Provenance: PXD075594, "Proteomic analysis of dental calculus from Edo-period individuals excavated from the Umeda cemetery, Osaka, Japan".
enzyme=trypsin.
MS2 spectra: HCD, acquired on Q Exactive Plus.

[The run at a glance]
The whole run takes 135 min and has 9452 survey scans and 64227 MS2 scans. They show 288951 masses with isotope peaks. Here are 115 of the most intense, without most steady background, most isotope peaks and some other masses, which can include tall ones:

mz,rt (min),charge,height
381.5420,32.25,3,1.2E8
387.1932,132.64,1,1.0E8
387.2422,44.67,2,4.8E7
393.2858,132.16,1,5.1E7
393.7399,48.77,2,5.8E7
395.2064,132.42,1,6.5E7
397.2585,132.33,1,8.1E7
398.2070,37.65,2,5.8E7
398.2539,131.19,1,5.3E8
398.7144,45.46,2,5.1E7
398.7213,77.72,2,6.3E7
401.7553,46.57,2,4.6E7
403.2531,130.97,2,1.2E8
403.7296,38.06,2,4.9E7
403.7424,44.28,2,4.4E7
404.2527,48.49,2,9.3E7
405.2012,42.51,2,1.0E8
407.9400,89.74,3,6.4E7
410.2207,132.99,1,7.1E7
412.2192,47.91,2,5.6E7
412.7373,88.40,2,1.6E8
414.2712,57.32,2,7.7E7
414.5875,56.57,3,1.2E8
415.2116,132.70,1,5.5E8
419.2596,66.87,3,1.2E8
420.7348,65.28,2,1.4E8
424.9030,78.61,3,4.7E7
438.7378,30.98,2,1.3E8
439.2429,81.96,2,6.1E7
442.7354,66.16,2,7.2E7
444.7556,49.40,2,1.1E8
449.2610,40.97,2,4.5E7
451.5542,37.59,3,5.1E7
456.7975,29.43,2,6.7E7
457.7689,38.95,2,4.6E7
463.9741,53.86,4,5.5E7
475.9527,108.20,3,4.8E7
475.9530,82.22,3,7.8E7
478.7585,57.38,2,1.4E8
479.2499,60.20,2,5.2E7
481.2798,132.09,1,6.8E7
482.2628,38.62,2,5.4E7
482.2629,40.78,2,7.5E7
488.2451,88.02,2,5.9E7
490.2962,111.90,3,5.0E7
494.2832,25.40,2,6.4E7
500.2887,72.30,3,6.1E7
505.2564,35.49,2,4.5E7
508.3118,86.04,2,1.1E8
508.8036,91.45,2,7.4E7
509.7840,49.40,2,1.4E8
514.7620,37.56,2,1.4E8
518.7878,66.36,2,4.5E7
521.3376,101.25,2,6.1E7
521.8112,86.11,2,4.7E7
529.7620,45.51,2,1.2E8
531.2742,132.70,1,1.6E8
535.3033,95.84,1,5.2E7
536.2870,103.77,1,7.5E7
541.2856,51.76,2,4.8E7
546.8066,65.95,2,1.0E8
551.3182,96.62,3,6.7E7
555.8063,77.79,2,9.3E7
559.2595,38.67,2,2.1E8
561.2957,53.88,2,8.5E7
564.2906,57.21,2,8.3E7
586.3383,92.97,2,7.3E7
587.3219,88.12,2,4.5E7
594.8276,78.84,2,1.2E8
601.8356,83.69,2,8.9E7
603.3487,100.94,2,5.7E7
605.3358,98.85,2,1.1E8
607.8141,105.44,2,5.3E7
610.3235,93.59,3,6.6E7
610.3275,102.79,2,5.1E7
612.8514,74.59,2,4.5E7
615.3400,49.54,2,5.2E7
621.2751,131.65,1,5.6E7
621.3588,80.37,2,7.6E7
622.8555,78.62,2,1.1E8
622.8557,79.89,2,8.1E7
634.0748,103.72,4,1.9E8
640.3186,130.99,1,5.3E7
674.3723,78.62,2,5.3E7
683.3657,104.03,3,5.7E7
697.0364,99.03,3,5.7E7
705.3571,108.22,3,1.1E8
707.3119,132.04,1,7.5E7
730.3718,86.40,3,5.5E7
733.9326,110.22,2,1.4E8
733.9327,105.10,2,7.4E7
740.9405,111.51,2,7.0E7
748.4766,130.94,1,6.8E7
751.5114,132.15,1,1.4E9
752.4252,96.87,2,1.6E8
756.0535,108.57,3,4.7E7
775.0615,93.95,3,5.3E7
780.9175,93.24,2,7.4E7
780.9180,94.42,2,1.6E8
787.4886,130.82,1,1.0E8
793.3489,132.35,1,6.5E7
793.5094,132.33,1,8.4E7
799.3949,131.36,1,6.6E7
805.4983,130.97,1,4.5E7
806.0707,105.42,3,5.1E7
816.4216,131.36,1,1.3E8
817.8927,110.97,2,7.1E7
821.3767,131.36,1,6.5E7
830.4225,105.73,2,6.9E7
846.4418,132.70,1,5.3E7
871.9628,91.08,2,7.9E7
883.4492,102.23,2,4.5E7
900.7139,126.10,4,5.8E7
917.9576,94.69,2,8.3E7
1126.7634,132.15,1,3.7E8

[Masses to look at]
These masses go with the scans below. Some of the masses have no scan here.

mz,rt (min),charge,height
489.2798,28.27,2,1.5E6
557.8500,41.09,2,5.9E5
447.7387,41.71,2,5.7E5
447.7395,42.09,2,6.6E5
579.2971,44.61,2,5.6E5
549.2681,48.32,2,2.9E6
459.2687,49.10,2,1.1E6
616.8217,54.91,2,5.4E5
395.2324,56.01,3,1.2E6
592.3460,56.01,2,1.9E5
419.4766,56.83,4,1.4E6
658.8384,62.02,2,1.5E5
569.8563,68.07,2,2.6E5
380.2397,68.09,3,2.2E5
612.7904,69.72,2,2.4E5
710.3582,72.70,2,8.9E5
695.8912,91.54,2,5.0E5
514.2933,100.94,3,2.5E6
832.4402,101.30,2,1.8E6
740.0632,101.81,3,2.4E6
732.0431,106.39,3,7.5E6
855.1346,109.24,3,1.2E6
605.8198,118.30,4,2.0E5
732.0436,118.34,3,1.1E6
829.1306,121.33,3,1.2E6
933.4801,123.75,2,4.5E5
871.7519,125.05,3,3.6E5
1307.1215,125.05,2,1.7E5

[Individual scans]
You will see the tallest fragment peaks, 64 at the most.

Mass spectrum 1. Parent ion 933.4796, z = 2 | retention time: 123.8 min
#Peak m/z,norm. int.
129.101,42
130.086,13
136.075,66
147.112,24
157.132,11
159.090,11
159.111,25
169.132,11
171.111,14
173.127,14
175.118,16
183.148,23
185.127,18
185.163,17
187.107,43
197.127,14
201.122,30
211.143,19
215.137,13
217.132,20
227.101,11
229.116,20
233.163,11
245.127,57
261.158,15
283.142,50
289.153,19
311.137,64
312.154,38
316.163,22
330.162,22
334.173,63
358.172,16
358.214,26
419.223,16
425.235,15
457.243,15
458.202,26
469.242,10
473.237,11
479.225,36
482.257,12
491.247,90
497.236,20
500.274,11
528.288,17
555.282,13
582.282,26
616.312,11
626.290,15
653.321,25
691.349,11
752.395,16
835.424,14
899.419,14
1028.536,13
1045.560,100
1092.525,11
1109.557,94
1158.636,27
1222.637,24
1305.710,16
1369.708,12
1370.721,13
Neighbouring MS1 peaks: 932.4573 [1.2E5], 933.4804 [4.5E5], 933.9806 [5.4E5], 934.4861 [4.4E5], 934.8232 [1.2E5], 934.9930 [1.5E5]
Interpretation: SVFYFLPIM[+15.9949]VAYNASK - secure, 99%
Fragment matches: y1-18 = 129.101 | y1-17 = 130.086 | imm Y = 136.075 | y1 = 147.112 | a2 = 159.111 | b2 = 187.107 | b3-18 = 316.163 | b3 = 334.173 | y4 = 419.223 | int(PIM[+15.9949]V) = 457.243 | int(FYF) = 458.202 | a4 = 469.242 | b4-18 = 479.225 | b4 = 497.236 | y10^2+ = 555.282 | y5 = 582.282 | b5-18 = 626.290 | y6 = 653.321 | y7 = 752.395 | y8-64 = 835.424 | y8 = 899.419 | y10-64 = 1045.560 | y10-17 = 1092.525 | y10 = 1109.557 | y11-64 = 1158.636 | y11 = 1222.637 | y12-64 = 1305.710 | y12 = 1369.708 | y12 isotope = 1370.721

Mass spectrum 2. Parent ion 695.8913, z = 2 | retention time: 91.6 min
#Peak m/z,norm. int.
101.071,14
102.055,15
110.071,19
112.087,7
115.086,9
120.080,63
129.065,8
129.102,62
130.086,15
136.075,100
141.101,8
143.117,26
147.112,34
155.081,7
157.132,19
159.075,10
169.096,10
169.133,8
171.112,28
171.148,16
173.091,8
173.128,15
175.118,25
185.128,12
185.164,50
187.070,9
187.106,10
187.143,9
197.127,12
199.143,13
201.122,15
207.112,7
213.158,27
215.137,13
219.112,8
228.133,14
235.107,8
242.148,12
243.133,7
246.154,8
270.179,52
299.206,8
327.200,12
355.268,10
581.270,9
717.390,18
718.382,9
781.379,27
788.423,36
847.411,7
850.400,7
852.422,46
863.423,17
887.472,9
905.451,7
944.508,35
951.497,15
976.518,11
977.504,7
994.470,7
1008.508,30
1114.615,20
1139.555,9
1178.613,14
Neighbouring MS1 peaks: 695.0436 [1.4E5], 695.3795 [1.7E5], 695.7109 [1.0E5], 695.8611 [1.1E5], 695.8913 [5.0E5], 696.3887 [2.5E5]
Interpretation: LVGLGVASLSM[+15.9949]TAR - secure, 99%
Fragment matches: imm R-17 = 112.087 | y1 = 175.118 | a2 = 185.164 | b2 = 213.158 | int(GLG) = 228.133 | y2 = 246.154 | b3 = 270.179 | int(VGLG) = 327.200 | y5 = 581.270 | y7 = 781.379 | y8-64 = 788.423 | y8 = 852.422 | y10-64 = 944.508 | y10 = 1008.508 | y12-64 = 1114.615 | y12 = 1178.613

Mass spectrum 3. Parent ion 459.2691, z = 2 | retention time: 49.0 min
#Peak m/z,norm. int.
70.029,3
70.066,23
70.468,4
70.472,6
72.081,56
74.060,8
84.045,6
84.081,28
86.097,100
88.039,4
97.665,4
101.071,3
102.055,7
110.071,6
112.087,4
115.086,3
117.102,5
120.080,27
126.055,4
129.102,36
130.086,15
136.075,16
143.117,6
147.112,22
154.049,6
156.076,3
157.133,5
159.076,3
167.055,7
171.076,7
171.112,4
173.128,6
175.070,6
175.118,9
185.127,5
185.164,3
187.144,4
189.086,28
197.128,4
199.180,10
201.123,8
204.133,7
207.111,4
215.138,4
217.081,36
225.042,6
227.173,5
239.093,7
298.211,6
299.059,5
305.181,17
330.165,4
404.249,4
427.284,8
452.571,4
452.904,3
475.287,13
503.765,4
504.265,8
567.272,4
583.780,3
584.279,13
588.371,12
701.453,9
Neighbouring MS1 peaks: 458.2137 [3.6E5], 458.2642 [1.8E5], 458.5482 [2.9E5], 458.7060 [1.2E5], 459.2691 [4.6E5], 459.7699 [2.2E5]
Interpretation: SEIIAVTGK - secure, 99%
Fragment matches: imm V = 72.081 | imm T = 74.060 | imm E-18 = 84.045 | imm K-17 = 84.081 | imm L/I = 86.097 | imm E = 102.055 | y1-18 = 129.102 | y1-17 = 130.086 | int(AV-28) = 143.117 | y1 = 147.112 | int(IA-28) = 157.133 | int(TG) = 159.076 | int(AV) = 171.112 | int(VT-28) = 173.128 | int(IA) = 185.127 | a2 = 189.086 | int(II-28) = 199.180 | int(VT) = 201.123 | y2 = 204.133 | b2 = 217.081 | int(II) = 227.173 | int(IIA) = 298.211 | y3 = 305.181 | b3 = 330.165 | y4 = 404.249 | y5 = 475.287 | y6 = 588.371 | y7 = 701.453

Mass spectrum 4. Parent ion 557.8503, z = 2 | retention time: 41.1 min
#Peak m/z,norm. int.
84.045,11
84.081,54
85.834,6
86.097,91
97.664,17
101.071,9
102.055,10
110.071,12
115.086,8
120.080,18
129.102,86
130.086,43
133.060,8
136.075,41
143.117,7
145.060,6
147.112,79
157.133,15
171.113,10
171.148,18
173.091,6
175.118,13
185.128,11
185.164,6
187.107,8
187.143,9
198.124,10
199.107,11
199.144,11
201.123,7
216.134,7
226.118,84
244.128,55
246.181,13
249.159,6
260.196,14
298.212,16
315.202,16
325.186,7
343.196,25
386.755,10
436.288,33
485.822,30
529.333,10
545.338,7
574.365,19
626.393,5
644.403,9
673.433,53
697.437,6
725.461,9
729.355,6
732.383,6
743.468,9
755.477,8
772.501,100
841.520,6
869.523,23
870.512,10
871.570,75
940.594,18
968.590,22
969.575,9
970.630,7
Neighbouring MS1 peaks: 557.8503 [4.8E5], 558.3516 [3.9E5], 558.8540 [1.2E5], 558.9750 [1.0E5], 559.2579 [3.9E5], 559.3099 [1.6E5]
Interpretation: GSVVVVRTAVK - secure, 99%
Fragment matches: imm K-17 = 84.081 | y1-18 = 129.102 | y1-17 = 130.086 | int(AV-28) = 143.117 | b2 = 145.060 | y1 = 147.112 | int(AV) = 171.113 | int(VV-28) = 171.148 | int(TA) = 173.091 | int(SV) = 187.107 | int(VV) = 199.144 | a3 = 216.134 | b3-18 = 226.118 | b3 = 244.128 | y2 = 246.181 | int(VVV) = 298.212 | a4 = 315.202 | b4-18 = 325.186 | b4 = 343.196 | y7^2+ = 386.755 | y8^2+ = 436.288 | y9^2+ = 485.822 | y10^2+ = 529.333 | y5 = 574.365 | y6 = 673.433 | b7 = 697.437 | y7-17 = 755.477 | y7 = 772.501 | a9 = 841.520 | b9 = 869.523 | y8 = 871.570 | a10 = 940.594 | b10 = 968.590 | y9 = 970.630

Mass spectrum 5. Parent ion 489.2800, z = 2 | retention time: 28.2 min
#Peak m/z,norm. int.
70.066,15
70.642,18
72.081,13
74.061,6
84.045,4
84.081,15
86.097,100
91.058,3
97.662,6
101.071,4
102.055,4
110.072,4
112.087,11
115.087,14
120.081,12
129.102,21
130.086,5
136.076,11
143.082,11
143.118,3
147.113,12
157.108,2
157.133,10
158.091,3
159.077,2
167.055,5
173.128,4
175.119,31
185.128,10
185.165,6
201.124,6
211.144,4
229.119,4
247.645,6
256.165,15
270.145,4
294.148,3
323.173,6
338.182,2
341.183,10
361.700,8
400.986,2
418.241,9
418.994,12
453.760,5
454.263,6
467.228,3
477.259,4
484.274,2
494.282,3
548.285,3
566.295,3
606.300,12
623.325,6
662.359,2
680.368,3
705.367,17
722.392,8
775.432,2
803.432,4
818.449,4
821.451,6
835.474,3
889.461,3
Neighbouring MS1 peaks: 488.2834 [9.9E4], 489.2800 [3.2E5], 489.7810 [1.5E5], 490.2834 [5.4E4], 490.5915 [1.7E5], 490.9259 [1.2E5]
Interpretation: AAIVEYRR - secure, 99%
Fragment matches: imm V = 72.081 | imm E-18 = 84.045 | imm L/I = 86.097 | imm E = 102.055 | imm R-17 = 112.087 | a2 = 115.087 | imm Y = 136.076 | b2 = 143.082 | y1-18 = 157.108 | int(AI-28) = 157.133 | y1-17 = 158.091 | y1 = 175.119 | int(AI) = 185.128 | int(VE-28) = 201.124 | int(VE) = 229.119 | b3 = 256.165 | y5^2+ = 361.700 | y6^2+ = 418.241 | y7^2+ = 453.760 | y3-17 = 477.259 | b5 = 484.274 | y3 = 494.282 | int(VEYR) = 548.285 | y4-17 = 606.300 | y4 = 623.325 | y5-17 = 705.367 | y5 = 722.392 | b7 = 803.432 | y6-17 = 818.449 | y6 = 835.474

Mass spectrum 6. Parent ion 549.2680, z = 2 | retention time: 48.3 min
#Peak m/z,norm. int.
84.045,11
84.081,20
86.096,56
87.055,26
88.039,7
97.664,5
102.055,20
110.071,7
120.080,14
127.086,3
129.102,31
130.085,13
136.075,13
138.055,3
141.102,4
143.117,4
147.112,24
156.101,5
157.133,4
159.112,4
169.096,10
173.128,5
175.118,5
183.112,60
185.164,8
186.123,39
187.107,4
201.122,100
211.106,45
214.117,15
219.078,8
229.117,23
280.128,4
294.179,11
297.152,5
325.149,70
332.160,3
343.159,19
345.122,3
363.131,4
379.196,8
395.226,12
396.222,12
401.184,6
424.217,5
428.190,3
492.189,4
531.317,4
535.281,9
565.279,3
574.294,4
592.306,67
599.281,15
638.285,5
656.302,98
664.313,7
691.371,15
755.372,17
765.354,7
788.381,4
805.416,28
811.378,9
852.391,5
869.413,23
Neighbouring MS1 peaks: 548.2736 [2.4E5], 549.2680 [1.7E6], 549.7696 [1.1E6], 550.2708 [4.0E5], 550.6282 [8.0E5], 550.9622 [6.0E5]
Interpretation: EVNVGGM[+15.9949]TFK - secure, 99%
Fragment matches: imm E-18 = 84.045 | imm K-17 = 84.081 | imm N = 87.055 | a1 = 102.055 | imm F = 120.080 | y1-18 = 129.102 | y1-17 = 130.085 | y1 = 147.112 | int(VN-28) = 186.123 | a2 = 201.122 | b2-18 = 211.106 | int(VN) = 214.117 | b2 = 229.117 | y2 = 294.179 | b3-18 = 325.149 | b3 = 343.159 | int(GGM[+15.9949]T) = 363.131 | y3 = 395.226 | b4-18 = 424.217 | y5-64 = 535.281 | y6-64 = 592.306 | y5 = 599.281 | y6 = 656.302 | y7-64 = 691.371 | y7 = 755.372 | y8-64 = 805.416 | y8-17 = 852.391 | y8 = 869.413

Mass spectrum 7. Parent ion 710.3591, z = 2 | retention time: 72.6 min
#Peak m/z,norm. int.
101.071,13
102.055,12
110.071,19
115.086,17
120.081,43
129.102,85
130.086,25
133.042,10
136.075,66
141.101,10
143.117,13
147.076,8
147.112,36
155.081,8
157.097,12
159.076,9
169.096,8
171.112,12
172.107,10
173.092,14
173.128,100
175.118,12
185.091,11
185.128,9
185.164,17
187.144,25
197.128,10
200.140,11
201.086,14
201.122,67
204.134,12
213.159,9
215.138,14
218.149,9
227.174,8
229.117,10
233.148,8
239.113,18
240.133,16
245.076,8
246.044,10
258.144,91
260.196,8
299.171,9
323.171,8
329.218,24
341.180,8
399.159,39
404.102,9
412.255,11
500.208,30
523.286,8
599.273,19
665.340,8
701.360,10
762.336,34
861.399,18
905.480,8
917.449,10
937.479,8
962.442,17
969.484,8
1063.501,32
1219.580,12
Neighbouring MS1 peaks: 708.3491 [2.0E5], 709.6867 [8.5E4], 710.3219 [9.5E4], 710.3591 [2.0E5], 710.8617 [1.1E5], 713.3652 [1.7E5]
Interpretation: SLGVTTVYVTHDQ - secure, 99%
Fragment matches: imm Q = 101.071 | imm H = 110.071 | int(GV-28) = 129.102 | imm Y = 136.075 | int(LG-28) = 143.117 | y1 = 147.076 | int(GV) = 157.097 | int(LG) = 171.112 | a2 = 173.128 | b2 = 201.122 | int(TH) = 239.113 | b3-18 = 240.133 | y2-17 = 245.076 | b3 = 258.144 | y3 = 399.159 | y4 = 500.208 | y5 = 599.273 | precursor-18^2+ = 701.360 | y6 = 762.336 | y7 = 861.399 | y8 = 962.442 | y9 = 1063.501 | y11 = 1219.580

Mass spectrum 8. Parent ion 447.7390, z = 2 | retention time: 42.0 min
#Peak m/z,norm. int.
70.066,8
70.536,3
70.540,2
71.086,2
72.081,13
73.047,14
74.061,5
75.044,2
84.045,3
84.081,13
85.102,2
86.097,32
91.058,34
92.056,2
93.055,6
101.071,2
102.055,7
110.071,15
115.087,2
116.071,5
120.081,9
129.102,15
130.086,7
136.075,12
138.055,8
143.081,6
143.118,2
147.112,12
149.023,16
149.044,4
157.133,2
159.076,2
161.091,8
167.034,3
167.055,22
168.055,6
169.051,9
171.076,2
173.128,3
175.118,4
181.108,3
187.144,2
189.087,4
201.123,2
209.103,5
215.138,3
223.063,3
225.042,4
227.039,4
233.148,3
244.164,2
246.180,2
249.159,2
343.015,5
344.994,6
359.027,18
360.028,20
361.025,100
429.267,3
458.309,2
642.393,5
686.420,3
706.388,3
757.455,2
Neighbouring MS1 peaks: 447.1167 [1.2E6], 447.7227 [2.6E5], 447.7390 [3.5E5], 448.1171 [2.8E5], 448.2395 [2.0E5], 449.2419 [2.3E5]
Interpretation: not identified

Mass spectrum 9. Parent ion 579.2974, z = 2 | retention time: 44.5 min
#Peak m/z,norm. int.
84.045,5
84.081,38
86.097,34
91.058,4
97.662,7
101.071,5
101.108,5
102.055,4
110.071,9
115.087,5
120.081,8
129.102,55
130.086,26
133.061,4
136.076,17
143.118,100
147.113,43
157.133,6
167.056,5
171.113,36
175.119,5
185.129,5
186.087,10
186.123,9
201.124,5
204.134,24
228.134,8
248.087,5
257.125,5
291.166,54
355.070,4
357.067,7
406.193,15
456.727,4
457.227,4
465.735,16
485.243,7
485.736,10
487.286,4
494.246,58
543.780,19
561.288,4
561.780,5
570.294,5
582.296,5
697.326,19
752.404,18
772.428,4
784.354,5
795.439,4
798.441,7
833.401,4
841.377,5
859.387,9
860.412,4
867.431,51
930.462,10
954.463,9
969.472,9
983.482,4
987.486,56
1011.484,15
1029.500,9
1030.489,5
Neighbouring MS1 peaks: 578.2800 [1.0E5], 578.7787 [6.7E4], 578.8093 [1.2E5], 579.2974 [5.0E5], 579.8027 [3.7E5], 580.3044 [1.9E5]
Interpretation: AVGPGRVDDSGK - secure, 99%
Fragment matches: imm K-17 = 84.081 | imm K = 101.108 | y1-18 = 129.102 | y1-17 = 130.086 | a2 = 143.118 | y1 = 147.113 | b2 = 171.113 | y2-18 = 186.123 | y2 = 204.134 | b3 = 228.134 | y3 = 291.166 | y4 = 406.193 | y9-18^2+ = 456.727 | y9-18^2+ isotope = 457.227 | y9^2+ = 465.735 | y10-18^2+ = 485.243 | y10-17^2+ = 485.736 | y10^2+ = 494.246 | y11^2+ = 543.780 | precursor-18^2+ = 570.294 | b8 = 752.404 | b9 = 867.431 | y9 = 930.462 | b10 = 954.463 | y10-18 = 969.472 | y10 = 987.486 | b11 = 1011.484

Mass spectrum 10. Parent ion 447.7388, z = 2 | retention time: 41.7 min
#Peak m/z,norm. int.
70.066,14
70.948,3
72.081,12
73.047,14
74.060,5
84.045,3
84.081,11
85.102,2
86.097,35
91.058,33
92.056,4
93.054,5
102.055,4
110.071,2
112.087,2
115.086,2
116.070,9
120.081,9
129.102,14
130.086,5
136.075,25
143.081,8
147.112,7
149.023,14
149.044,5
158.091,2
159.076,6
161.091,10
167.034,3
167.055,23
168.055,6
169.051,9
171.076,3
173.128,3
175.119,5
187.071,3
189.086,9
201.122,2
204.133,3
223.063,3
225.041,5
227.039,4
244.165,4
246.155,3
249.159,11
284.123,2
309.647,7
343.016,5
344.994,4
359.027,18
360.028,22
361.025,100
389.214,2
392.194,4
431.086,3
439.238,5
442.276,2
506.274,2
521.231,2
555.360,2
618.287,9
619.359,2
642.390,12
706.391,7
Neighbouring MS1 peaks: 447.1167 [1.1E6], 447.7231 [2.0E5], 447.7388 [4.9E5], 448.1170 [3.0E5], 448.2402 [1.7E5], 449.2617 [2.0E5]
Interpretation: STSLRM[+15.9949]LA - uncertain, 60%
Fragment matches: imm T = 74.060 | imm L/I = 86.097 | imm R-17 = 112.087 | a2 = 161.091 | b2-18 = 171.076 | b2 = 189.086 | y4-64 = 442.276 | y4 = 506.274 | y5-64 = 555.360 | y5 = 619.359 | y6-64 = 642.390 | y6 = 706.391

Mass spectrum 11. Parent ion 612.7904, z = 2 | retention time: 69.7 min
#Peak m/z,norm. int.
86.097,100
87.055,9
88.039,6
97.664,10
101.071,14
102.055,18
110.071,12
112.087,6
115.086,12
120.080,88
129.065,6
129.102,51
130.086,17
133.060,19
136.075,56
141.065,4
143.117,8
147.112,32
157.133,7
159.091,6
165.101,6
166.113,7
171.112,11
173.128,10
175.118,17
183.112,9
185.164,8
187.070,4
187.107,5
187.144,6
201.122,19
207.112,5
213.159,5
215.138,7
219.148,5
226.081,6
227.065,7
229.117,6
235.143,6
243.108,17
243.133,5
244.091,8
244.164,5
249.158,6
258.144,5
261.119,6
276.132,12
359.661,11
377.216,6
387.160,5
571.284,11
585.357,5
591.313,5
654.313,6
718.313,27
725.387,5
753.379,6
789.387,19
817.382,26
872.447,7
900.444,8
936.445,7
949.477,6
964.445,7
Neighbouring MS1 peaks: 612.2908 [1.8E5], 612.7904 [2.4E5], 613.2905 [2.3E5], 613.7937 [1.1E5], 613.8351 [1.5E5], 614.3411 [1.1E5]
Interpretation: DRDIAM[+15.9949]VFQN - secure, 99%
Fragment matches: imm L/I = 86.097 | imm N = 87.055 | a1 = 88.039 | imm Q = 101.071 | imm R-17 = 112.087 | imm F = 120.080 | y1 = 133.060 | y2-18 = 243.108 | y2-17 = 244.091 | y2 = 261.119 | b6^2+ = 359.661 | b3 = 387.160 | b5 = 571.284 | b6-64 = 654.313 | b6 = 718.313 | b7-64 = 753.379 | a7 = 789.387 | b7 = 817.382 | b8 = 964.445

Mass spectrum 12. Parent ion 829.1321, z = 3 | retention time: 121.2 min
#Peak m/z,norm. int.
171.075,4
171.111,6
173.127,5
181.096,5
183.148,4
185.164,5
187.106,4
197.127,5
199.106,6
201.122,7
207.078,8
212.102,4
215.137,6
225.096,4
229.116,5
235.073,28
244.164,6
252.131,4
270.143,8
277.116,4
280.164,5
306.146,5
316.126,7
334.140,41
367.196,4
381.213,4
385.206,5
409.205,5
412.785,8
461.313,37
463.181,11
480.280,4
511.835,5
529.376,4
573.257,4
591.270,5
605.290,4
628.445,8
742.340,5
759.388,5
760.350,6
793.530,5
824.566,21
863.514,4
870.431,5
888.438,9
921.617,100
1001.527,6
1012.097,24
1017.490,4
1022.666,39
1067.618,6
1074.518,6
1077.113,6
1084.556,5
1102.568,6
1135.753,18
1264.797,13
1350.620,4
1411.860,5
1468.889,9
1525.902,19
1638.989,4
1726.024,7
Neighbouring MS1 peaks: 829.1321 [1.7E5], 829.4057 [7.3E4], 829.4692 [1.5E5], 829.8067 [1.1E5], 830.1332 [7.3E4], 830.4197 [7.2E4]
Interpretation: M[+15.9949]SVQ[+0.9840]PTVSLGGFEITPPVVLRLK - secure, 99%
Fragment matches: b2-64 = 171.075 | int(LG) = 171.111 | int(TV-28) = 173.127 | int(PT-18) = 181.096 | int(SV) = 187.106 | int(PV) = 197.127 | int(PT) = 199.106 | int(TV) = 201.122 | a2 = 207.078 | int(IT) = 215.137 | int(VQ[+0.9840]) = 229.116 | b2 = 235.073 | b3-64 = 270.143 | int(FE) = 277.116 | a3 = 306.146 | b3-18 = 316.126 | b3 = 334.140 | int(PTVS) = 385.206 | y7^2+ = 412.785 | y8^2+ = 461.313 | b4 = 463.181 | y9^2+ = 511.835 | y4 = 529.376 | y5 = 628.445 | b7-18 = 742.340 | b7 = 760.350 | y7 = 824.566 | y16^2+ = 863.514 | y8 = 921.617 | y19^2+ = 1012.097 | b10 = 1017.490 | y9 = 1022.666 | y20-18^2+ = 1067.618 | b11 = 1074.518 | y10 = 1135.753 | y11 = 1264.797 | b13 = 1350.620 | y12 = 1411.860 | y13 = 1468.889 | y14 = 1525.902 | y15 = 1638.989 | y16 = 1726.024

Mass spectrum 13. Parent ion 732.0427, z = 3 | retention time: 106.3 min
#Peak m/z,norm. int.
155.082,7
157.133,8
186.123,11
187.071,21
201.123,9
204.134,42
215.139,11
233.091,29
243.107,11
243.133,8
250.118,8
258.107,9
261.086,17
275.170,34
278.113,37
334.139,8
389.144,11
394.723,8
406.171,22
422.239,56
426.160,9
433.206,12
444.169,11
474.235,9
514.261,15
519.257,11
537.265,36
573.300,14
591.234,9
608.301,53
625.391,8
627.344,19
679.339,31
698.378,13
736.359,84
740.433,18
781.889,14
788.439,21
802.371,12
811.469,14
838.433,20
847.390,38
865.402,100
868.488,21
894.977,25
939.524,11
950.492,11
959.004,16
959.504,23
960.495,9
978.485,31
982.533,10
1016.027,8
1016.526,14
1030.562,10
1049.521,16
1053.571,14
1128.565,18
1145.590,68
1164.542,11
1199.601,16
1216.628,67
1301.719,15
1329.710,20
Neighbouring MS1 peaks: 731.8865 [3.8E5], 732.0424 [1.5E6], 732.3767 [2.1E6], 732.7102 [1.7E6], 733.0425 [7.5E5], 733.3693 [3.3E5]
Interpretation: YNQLLRIEEALGDAAVYAGAG - secure, 99%
Fragment matches: a2 = 250.118 | int(DAA) = 258.107 | b2-17 = 261.086 | b2 = 278.113 | b3-17 = 389.144 | b6^2+ = 394.723 | b3 = 406.171 | b4 = 519.257 | y6 = 537.265 | y7 = 608.301 | y8 = 679.339 | y16^2+ = 781.889 | b6 = 788.439 | y17^2+ = 838.433 | y18^2+ = 894.977 | y19-17^2+ = 950.492 | y19^2+ = 959.004 | y19^2+ isotope = 959.504 | b17^2+ = 960.495 | y20^2+ = 1016.027 | y20^2+ isotope = 1016.526 | b8 = 1030.562 | y13 = 1164.542

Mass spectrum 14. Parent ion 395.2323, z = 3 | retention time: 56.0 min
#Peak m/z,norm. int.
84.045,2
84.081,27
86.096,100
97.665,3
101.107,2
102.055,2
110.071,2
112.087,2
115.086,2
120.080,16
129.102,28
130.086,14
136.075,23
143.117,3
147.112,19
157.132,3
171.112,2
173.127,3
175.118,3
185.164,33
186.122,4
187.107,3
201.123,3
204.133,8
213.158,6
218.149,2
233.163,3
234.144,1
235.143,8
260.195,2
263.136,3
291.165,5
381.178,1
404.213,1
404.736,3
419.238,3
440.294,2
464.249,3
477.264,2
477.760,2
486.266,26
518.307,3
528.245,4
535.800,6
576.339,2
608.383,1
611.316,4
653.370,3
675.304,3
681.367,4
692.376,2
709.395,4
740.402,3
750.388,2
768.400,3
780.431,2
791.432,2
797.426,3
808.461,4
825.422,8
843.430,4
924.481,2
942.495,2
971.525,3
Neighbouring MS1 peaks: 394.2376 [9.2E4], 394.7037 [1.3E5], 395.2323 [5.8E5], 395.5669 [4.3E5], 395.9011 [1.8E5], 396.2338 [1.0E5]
Interpretation: LVYVRVYSGK - secure, 99%
Fragment matches: imm K-17 = 84.081 | imm L/I = 86.096 | imm K = 101.107 | imm R-17 = 112.087 | y1-18 = 129.102 | y1-17 = 130.086 | imm Y = 136.075 | y1 = 147.112 | a2 = 185.164 | y2-18 = 186.122 | y2-17 = 187.107 | y2 = 204.133 | b2 = 213.158 | int(VY-28) = 235.143 | int(VY) = 263.136 | y3 = 291.165 | y7^2+ = 404.736 | int(YVR) = 419.238 | y8-18^2+ = 477.264 | y8^2+ = 486.266 | int(VYVR) = 518.307 | y9^2+ = 535.800 | y6 = 709.395 | y7-17 = 791.432 | y7 = 808.461 | y8 = 971.525

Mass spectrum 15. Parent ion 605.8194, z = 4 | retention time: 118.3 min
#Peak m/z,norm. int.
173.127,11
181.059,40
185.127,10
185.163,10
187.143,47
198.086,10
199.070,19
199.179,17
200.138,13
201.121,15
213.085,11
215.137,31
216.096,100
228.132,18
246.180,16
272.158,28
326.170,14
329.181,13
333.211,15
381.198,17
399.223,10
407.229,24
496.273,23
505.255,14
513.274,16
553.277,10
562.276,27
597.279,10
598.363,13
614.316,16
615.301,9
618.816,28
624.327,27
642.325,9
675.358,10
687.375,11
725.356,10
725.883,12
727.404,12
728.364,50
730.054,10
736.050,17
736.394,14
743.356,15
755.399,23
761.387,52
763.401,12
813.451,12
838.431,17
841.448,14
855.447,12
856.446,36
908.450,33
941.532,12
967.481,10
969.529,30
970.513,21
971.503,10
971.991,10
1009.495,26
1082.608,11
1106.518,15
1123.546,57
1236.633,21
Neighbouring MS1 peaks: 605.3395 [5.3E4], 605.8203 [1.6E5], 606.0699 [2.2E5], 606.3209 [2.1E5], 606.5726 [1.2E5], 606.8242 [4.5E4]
Interpretation: SQLERNIETIINTFHQYSVK - secure, 99%
Fragment matches: int(TI-28) = 187.143 | b2-18 = 198.086 | b2-17 = 199.070 | int(NI-28) = 200.138 | int(TI) = 215.137 | b2 = 216.096 | int(NI) = 228.132 | y2 = 246.180 | b3 = 329.181 | y3 = 333.211 | y6^2+ = 381.198 | y4 = 496.273 | y8^2+ = 505.255 | int(LERN) = 513.274 | y9-18^2+ = 553.277 | y9^2+ = 562.276 | b5 = 614.316 | y10^2+ = 618.816 | y5 = 624.327 | b16^3+ = 642.325 | y11^2+ = 675.358 | y12^2+ = 725.883 | b6 = 728.364 | y6 = 761.387 | a7 = 813.451 | y14-17^2+ = 838.431 | b7 = 841.448 | y7 = 908.450 | y8 = 1009.495 | y9-17 = 1106.518 | y9 = 1123.546 | y10 = 1236.633

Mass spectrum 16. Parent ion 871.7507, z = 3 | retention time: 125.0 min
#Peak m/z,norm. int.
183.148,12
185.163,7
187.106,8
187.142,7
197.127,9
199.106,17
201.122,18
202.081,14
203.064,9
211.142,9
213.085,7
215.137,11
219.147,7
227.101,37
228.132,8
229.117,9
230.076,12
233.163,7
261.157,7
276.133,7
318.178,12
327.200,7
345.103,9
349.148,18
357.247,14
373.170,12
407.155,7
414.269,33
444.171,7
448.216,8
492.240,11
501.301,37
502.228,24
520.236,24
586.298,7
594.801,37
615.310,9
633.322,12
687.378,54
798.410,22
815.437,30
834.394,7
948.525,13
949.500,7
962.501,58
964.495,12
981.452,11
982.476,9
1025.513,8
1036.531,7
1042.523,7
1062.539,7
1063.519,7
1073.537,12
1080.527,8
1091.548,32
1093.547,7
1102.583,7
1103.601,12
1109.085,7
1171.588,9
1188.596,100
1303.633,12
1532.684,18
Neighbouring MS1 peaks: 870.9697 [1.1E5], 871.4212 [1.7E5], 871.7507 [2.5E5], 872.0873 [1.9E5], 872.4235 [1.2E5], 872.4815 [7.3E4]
Interpretation: SDIGFLSNFVDNDPEFQWSGPIK picked at isotope +1 - secure, 99%
Fragment matches: int(PI-28) = 183.148 | int(PE-28) = 199.106 | int(LS) = 201.122 | int(SN) = 202.081 | b2 = 203.064 | int(PI) = 211.142 | int(DP) = 213.085 | int(PE) = 227.101 | int(DI) = 229.117 | int(DN) = 230.076 | int(FL-28) = 233.163 | int(FL) = 261.157 | int(FQ) = 276.133 | int(IGF) = 318.178 | int(DND) = 345.103 | int(SNF) = 349.148 | y3 = 357.247 | b4 = 373.170 | y4 = 414.269 | int(VDND) = 444.171 | int(SNFV) = 448.216 | a5 = 492.240 | y5 = 501.301 | b5-18 = 502.228 | b5 = 520.236 | y10^2+ = 594.801 | b6-18 = 615.310 | b6 = 633.322 | y6 = 687.378 | y7-17 = 798.410 | y7 = 815.437 | b8 = 834.394 | y8 = 962.501 | b9 = 981.452 | y9-18 = 1073.537 | b10 = 1080.527 | y9 = 1091.548 | y10 = 1188.596 | y11 = 1303.633 | y13 = 1532.684

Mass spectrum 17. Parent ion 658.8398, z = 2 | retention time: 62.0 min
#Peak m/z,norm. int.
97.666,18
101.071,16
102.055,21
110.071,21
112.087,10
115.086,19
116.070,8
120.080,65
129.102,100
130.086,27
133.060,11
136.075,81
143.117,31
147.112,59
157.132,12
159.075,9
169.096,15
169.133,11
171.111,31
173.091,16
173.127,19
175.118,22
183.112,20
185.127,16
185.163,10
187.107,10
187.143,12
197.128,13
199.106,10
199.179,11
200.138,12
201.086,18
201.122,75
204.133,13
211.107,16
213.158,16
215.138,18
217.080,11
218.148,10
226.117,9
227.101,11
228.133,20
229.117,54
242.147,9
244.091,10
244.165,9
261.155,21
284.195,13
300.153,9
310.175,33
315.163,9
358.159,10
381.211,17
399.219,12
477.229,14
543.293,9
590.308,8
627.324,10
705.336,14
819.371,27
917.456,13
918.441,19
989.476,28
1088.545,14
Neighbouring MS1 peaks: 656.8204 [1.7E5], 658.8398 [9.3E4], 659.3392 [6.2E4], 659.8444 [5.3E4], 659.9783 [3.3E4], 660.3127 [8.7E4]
Interpretation: EVVAVNDLTDNK - secure, 99%
Fragment matches: a1 = 102.055 | y1-18 = 129.102 | y1-17 = 130.086 | y1 = 147.112 | a2 = 201.122 | b2-18 = 211.107 | b2 = 229.117 | y2 = 261.155 | b3-18 = 310.175 | b4-18 = 381.211 | b4 = 399.219 | y4 = 477.229 | y5 = 590.308 | y6 = 705.336 | y7 = 819.371 | y8 = 918.441 | y9 = 989.476 | y10 = 1088.545

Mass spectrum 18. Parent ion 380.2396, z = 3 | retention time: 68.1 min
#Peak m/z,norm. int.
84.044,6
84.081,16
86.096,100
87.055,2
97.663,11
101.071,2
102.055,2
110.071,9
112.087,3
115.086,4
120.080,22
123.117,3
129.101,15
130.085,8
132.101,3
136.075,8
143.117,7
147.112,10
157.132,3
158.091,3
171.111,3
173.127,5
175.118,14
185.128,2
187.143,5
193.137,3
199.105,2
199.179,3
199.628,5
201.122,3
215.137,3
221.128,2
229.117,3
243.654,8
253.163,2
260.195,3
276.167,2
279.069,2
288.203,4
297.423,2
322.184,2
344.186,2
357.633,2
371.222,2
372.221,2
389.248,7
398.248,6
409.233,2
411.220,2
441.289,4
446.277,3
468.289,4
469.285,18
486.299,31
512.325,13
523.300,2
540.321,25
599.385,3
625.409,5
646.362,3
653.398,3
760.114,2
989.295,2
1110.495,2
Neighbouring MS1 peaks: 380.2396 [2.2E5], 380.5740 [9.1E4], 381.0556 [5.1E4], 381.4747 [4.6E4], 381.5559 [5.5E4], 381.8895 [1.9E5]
Interpretation: RIQAALPTLR - secure, 99%
Fragment matches: imm Q-17 = 84.044 | imm L/I = 86.096 | imm Q = 101.071 | imm R-17 = 112.087 | int(AL-28) = 157.132 | y1-17 = 158.091 | int(PT-28) = 171.111 | y1 = 175.118 | int(AL) = 185.128 | int(TL-28) = 187.143 | int(PT) = 199.105 | b3^2+ = 199.628 | int(TL) = 215.137 | y4^2+ = 243.654 | b2-17 = 253.163 | y2 = 288.203 | y3-17 = 372.221 | y3 = 389.248 | b3 = 398.248 | a4 = 441.289 | y4-18 = 468.289 | b4 = 469.285 | y4 = 486.299 | a5 = 512.325 | b5-17 = 523.300 | b5 = 540.321 | y5 = 599.385 | a6 = 625.409 | b6 = 653.398

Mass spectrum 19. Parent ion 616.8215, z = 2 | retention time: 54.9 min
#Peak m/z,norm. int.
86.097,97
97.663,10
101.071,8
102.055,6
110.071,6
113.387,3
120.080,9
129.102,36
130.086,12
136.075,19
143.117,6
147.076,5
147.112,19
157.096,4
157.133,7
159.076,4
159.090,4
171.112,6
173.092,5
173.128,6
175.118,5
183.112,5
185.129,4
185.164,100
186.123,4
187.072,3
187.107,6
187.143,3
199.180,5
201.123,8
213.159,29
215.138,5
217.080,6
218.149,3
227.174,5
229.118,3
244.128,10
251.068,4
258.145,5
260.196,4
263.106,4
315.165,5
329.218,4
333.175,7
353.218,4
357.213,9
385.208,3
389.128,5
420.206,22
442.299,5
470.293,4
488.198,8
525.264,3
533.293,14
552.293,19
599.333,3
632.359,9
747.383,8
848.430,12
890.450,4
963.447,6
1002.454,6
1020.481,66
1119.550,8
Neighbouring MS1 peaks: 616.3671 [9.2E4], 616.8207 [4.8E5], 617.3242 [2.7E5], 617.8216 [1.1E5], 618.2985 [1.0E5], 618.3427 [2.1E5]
Interpretation: LVGDTDVISGEK - secure, 99%
Fragment matches: imm L/I = 86.097 | imm E = 102.055 | y1-18 = 129.102 | y1-17 = 130.086 | y1 = 147.112 | int(VG) = 157.096 | int(GE-28) = 159.076 | int(IS-28) = 173.128 | int(IS-18) = 183.112 | a2 = 185.164 | int(GE) = 187.072 | int(IS) = 201.123 | b2 = 213.159 | int(DT) = 217.080 | y2-18 = 258.145 | y3-18 = 315.165 | y3 = 333.175 | a4 = 357.213 | b4 = 385.208 | int(GDTD) = 389.128 | y4 = 420.206 | y5 = 533.293 | y6 = 632.359 | y7 = 747.383 | y8 = 848.430 | y9 = 963.447 | y10 = 1020.481 | y11 = 1119.550

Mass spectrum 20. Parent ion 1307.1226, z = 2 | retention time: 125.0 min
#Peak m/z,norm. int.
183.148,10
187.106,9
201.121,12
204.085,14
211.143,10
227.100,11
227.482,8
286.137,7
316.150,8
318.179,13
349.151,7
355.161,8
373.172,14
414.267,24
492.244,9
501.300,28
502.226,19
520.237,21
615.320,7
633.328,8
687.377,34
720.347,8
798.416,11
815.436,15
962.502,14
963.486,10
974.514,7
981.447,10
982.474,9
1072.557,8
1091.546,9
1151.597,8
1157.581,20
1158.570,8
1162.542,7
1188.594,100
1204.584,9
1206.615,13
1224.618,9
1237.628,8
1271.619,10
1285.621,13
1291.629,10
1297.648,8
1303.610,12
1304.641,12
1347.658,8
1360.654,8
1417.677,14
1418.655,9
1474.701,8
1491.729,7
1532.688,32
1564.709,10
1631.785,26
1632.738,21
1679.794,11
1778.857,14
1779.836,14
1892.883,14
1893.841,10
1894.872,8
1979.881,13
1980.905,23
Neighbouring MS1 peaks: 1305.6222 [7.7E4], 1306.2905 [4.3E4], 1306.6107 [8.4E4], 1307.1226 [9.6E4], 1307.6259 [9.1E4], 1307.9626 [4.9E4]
Interpretation: SDIGFLSNFVDNDPEFQWSGPIK picked at isotope +1 - secure, 98%
Fragment matches: int(PI-28) = 183.148 | int(LS) = 201.121 | int(PI) = 211.143 | int(PE) = 227.100 | int(DIG) = 286.137 | b3 = 316.150 | int(IGF) = 318.179 | int(SNF) = 349.151 | b4-18 = 355.161 | b4 = 373.172 | y4 = 414.267 | a5 = 492.244 | y5 = 501.300 | b5-18 = 502.226 | b5 = 520.237 | b6-18 = 615.320 | b6 = 633.328 | y6 = 687.377 | b7 = 720.347 | y7-17 = 798.416 | y7 = 815.436 | y8 = 962.502 | y17-18^2+ = 981.447 | y9 = 1091.546 | y10 = 1188.594 | y11-18 = 1285.621 | y11 = 1303.610 | y12 = 1417.677 | y13 = 1532.688 | y14 = 1631.785 | b15-18 = 1632.738 | y15 = 1778.857 | y16 = 1892.883 | y17 = 1979.881

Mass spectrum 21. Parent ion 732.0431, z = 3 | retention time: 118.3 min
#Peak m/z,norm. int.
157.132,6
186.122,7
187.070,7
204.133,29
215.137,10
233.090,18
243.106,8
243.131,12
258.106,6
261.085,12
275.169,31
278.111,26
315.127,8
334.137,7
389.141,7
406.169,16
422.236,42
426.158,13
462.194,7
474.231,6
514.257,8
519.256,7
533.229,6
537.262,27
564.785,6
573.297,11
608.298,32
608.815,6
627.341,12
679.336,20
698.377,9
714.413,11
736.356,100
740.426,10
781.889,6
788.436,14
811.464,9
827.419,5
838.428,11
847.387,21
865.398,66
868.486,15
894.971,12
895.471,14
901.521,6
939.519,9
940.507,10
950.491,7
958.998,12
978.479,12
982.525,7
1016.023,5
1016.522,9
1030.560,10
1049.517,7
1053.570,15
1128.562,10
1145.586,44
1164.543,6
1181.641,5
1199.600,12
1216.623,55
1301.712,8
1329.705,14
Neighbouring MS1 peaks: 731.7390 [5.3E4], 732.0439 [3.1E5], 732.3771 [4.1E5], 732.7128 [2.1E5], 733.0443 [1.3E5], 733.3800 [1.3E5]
The same precursor as scan 13, but 12 min later. Recurring here: scan 13's y7, y8, y13, y16^2+, y17^2+, y18^2+, y19^2+ and y20^2+.
Interpretation: YNQLLRIEEALGDAAVYAGAG - secure, 99%
Fragment matches: int(DAA) = 258.106 | b2-17 = 261.085 | b2 = 278.111 | int(GDAA) = 315.127 | b3-17 = 389.141 | b3 = 406.169 | b4 = 519.256 | y6 = 537.262 | y7 = 608.298 | y8 = 679.336 | y16^2+ = 781.889 | b6 = 788.436 | y17^2+ = 838.428 | y18^2+ = 894.971 | y18^2+ isotope = 895.471 | b7 = 901.521 | y19-17^2+ = 950.491 | y19^2+ = 958.998 | y20^2+ = 1016.023 | y20^2+ isotope = 1016.522 | b8 = 1030.560 | y13 = 1164.543

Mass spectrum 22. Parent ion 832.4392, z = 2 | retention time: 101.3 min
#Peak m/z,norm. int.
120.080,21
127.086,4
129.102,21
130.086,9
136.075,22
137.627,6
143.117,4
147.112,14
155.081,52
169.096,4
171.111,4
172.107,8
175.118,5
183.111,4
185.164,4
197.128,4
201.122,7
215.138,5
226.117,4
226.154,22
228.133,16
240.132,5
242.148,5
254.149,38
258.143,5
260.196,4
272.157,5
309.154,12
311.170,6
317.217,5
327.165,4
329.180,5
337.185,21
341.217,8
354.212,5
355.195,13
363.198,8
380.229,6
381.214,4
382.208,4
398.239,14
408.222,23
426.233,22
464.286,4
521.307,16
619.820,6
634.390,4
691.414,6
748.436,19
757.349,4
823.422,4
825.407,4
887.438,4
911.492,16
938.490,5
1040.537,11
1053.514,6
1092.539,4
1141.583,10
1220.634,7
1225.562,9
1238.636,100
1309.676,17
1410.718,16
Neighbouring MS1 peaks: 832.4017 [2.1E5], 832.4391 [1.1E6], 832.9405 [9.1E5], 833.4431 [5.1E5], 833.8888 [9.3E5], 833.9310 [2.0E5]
Interpretation: PGVTAPTEYGGLGFGLK - secure, 99%
Fragment matches: imm F = 120.080 | a2 = 127.086 | y1-18 = 129.102 | y1-17 = 130.086 | imm Y = 136.075 | int(GL-28) = 143.117 | y1 = 147.112 | b2 = 155.081 | int(AP) = 169.096 | int(GL) = 171.111 | int(VT-18) = 183.111 | int(VT) = 201.122 | a3 = 226.154 | int(GGL) = 228.133 | int(GVT-18) = 240.132 | b3 = 254.149 | int(GVT) = 258.143 | y2 = 260.196 | int(VTA) = 272.157 | y3 = 317.217 | int(GVTA) = 329.180 | b4-18 = 337.185 | b4 = 355.195 | a5 = 398.239 | b5-18 = 408.222 | b5 = 426.233 | y4 = 464.286 | y5 = 521.307 | y12^2+ = 619.820 | y6 = 634.390 | y7 = 691.414 | y8 = 748.436 | precursor-18^2+ = 823.422 | y9 = 911.492 | y10 = 1040.537 | y11 = 1141.583 | y12-18 = 1220.634 | y12 = 1238.636 | y13 = 1309.676 | y14 = 1410.718

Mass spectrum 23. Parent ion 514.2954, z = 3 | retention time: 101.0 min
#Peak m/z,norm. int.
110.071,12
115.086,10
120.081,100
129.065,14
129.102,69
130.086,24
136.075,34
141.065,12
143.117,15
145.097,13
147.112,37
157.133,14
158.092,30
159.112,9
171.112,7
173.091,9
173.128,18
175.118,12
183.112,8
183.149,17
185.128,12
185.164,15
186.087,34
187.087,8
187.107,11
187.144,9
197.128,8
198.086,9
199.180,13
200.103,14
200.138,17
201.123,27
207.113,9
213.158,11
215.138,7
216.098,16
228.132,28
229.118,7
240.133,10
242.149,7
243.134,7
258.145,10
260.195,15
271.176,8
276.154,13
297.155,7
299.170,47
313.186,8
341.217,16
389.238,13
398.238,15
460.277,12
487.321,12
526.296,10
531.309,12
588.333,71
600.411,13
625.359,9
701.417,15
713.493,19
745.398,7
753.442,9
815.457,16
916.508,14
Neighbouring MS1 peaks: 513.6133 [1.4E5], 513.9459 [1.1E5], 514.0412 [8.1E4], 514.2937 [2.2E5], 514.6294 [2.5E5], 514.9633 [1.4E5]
Interpretation: NAIVQVTNIGAALEK - secure, 99%
Fragment matches: y1-18 = 129.102 | y1-17 = 130.086 | y1 = 147.112 | a2 = 158.092 | b2 = 186.087 | int(GAA) = 200.103 | int(IGA) = 242.149 | y2-18 = 258.145 | a3 = 271.176 | y2 = 276.154 | b3 = 299.170 | int(IGAA) = 313.186 | int(IVQ) = 341.217 | y3 = 389.238 | b4 = 398.238 | y4 = 460.277 | b5 = 526.296 | y5 = 531.309 | y6 = 588.333 | b6 = 625.359 | y7 = 701.417 | y8 = 815.457 | y9 = 916.508

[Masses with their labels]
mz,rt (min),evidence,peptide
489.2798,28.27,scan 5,AAIVEYRR
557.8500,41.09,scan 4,GSVVVVRTAVK
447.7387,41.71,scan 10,STSLRM[+15.9949]LA (uncertain)
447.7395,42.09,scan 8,not assigned
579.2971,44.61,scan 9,AVGPGRVDDSGK
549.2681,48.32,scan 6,EVNVGGM[+15.9949]TFK
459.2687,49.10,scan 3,SEIIAVTGK
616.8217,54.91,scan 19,LVGDTDVISGEK
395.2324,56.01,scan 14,LVYVRVYSGK
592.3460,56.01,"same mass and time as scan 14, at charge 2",LVYVRVYSGK
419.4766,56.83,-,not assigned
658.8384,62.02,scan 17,EVVAVNDLTDNK
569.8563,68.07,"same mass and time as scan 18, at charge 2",RIQAALPTLR
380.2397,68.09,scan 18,RIQAALPTLR
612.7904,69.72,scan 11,DRDIAM[+15.9949]VFQN
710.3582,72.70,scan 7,SLGVTTVYVTHDQ
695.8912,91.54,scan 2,LVGLGVASLSM[+15.9949]TAR
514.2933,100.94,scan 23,NAIVQVTNIGAALEK
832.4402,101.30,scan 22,PGVTAPTEYGGLGFGLK
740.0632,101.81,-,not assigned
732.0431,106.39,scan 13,YNQLLRIEEALGDAAVYAGAG
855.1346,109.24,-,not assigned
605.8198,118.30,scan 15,SQLERNIETIINTFHQYSVK
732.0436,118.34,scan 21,YNQLLRIEEALGDAAVYAGAG
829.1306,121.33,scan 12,M[+15.9949]SVQ[+0.9840]PTVSLGGFEITPPVVLRLK
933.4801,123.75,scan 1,SVFYFLPIM[+15.9949]VAYNASK
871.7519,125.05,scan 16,SDIGFLSNFVDNDPEFQWSGPIK picked at isotope +1
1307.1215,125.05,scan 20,SDIGFLSNFVDNDPEFQWSGPIK picked at isotope +1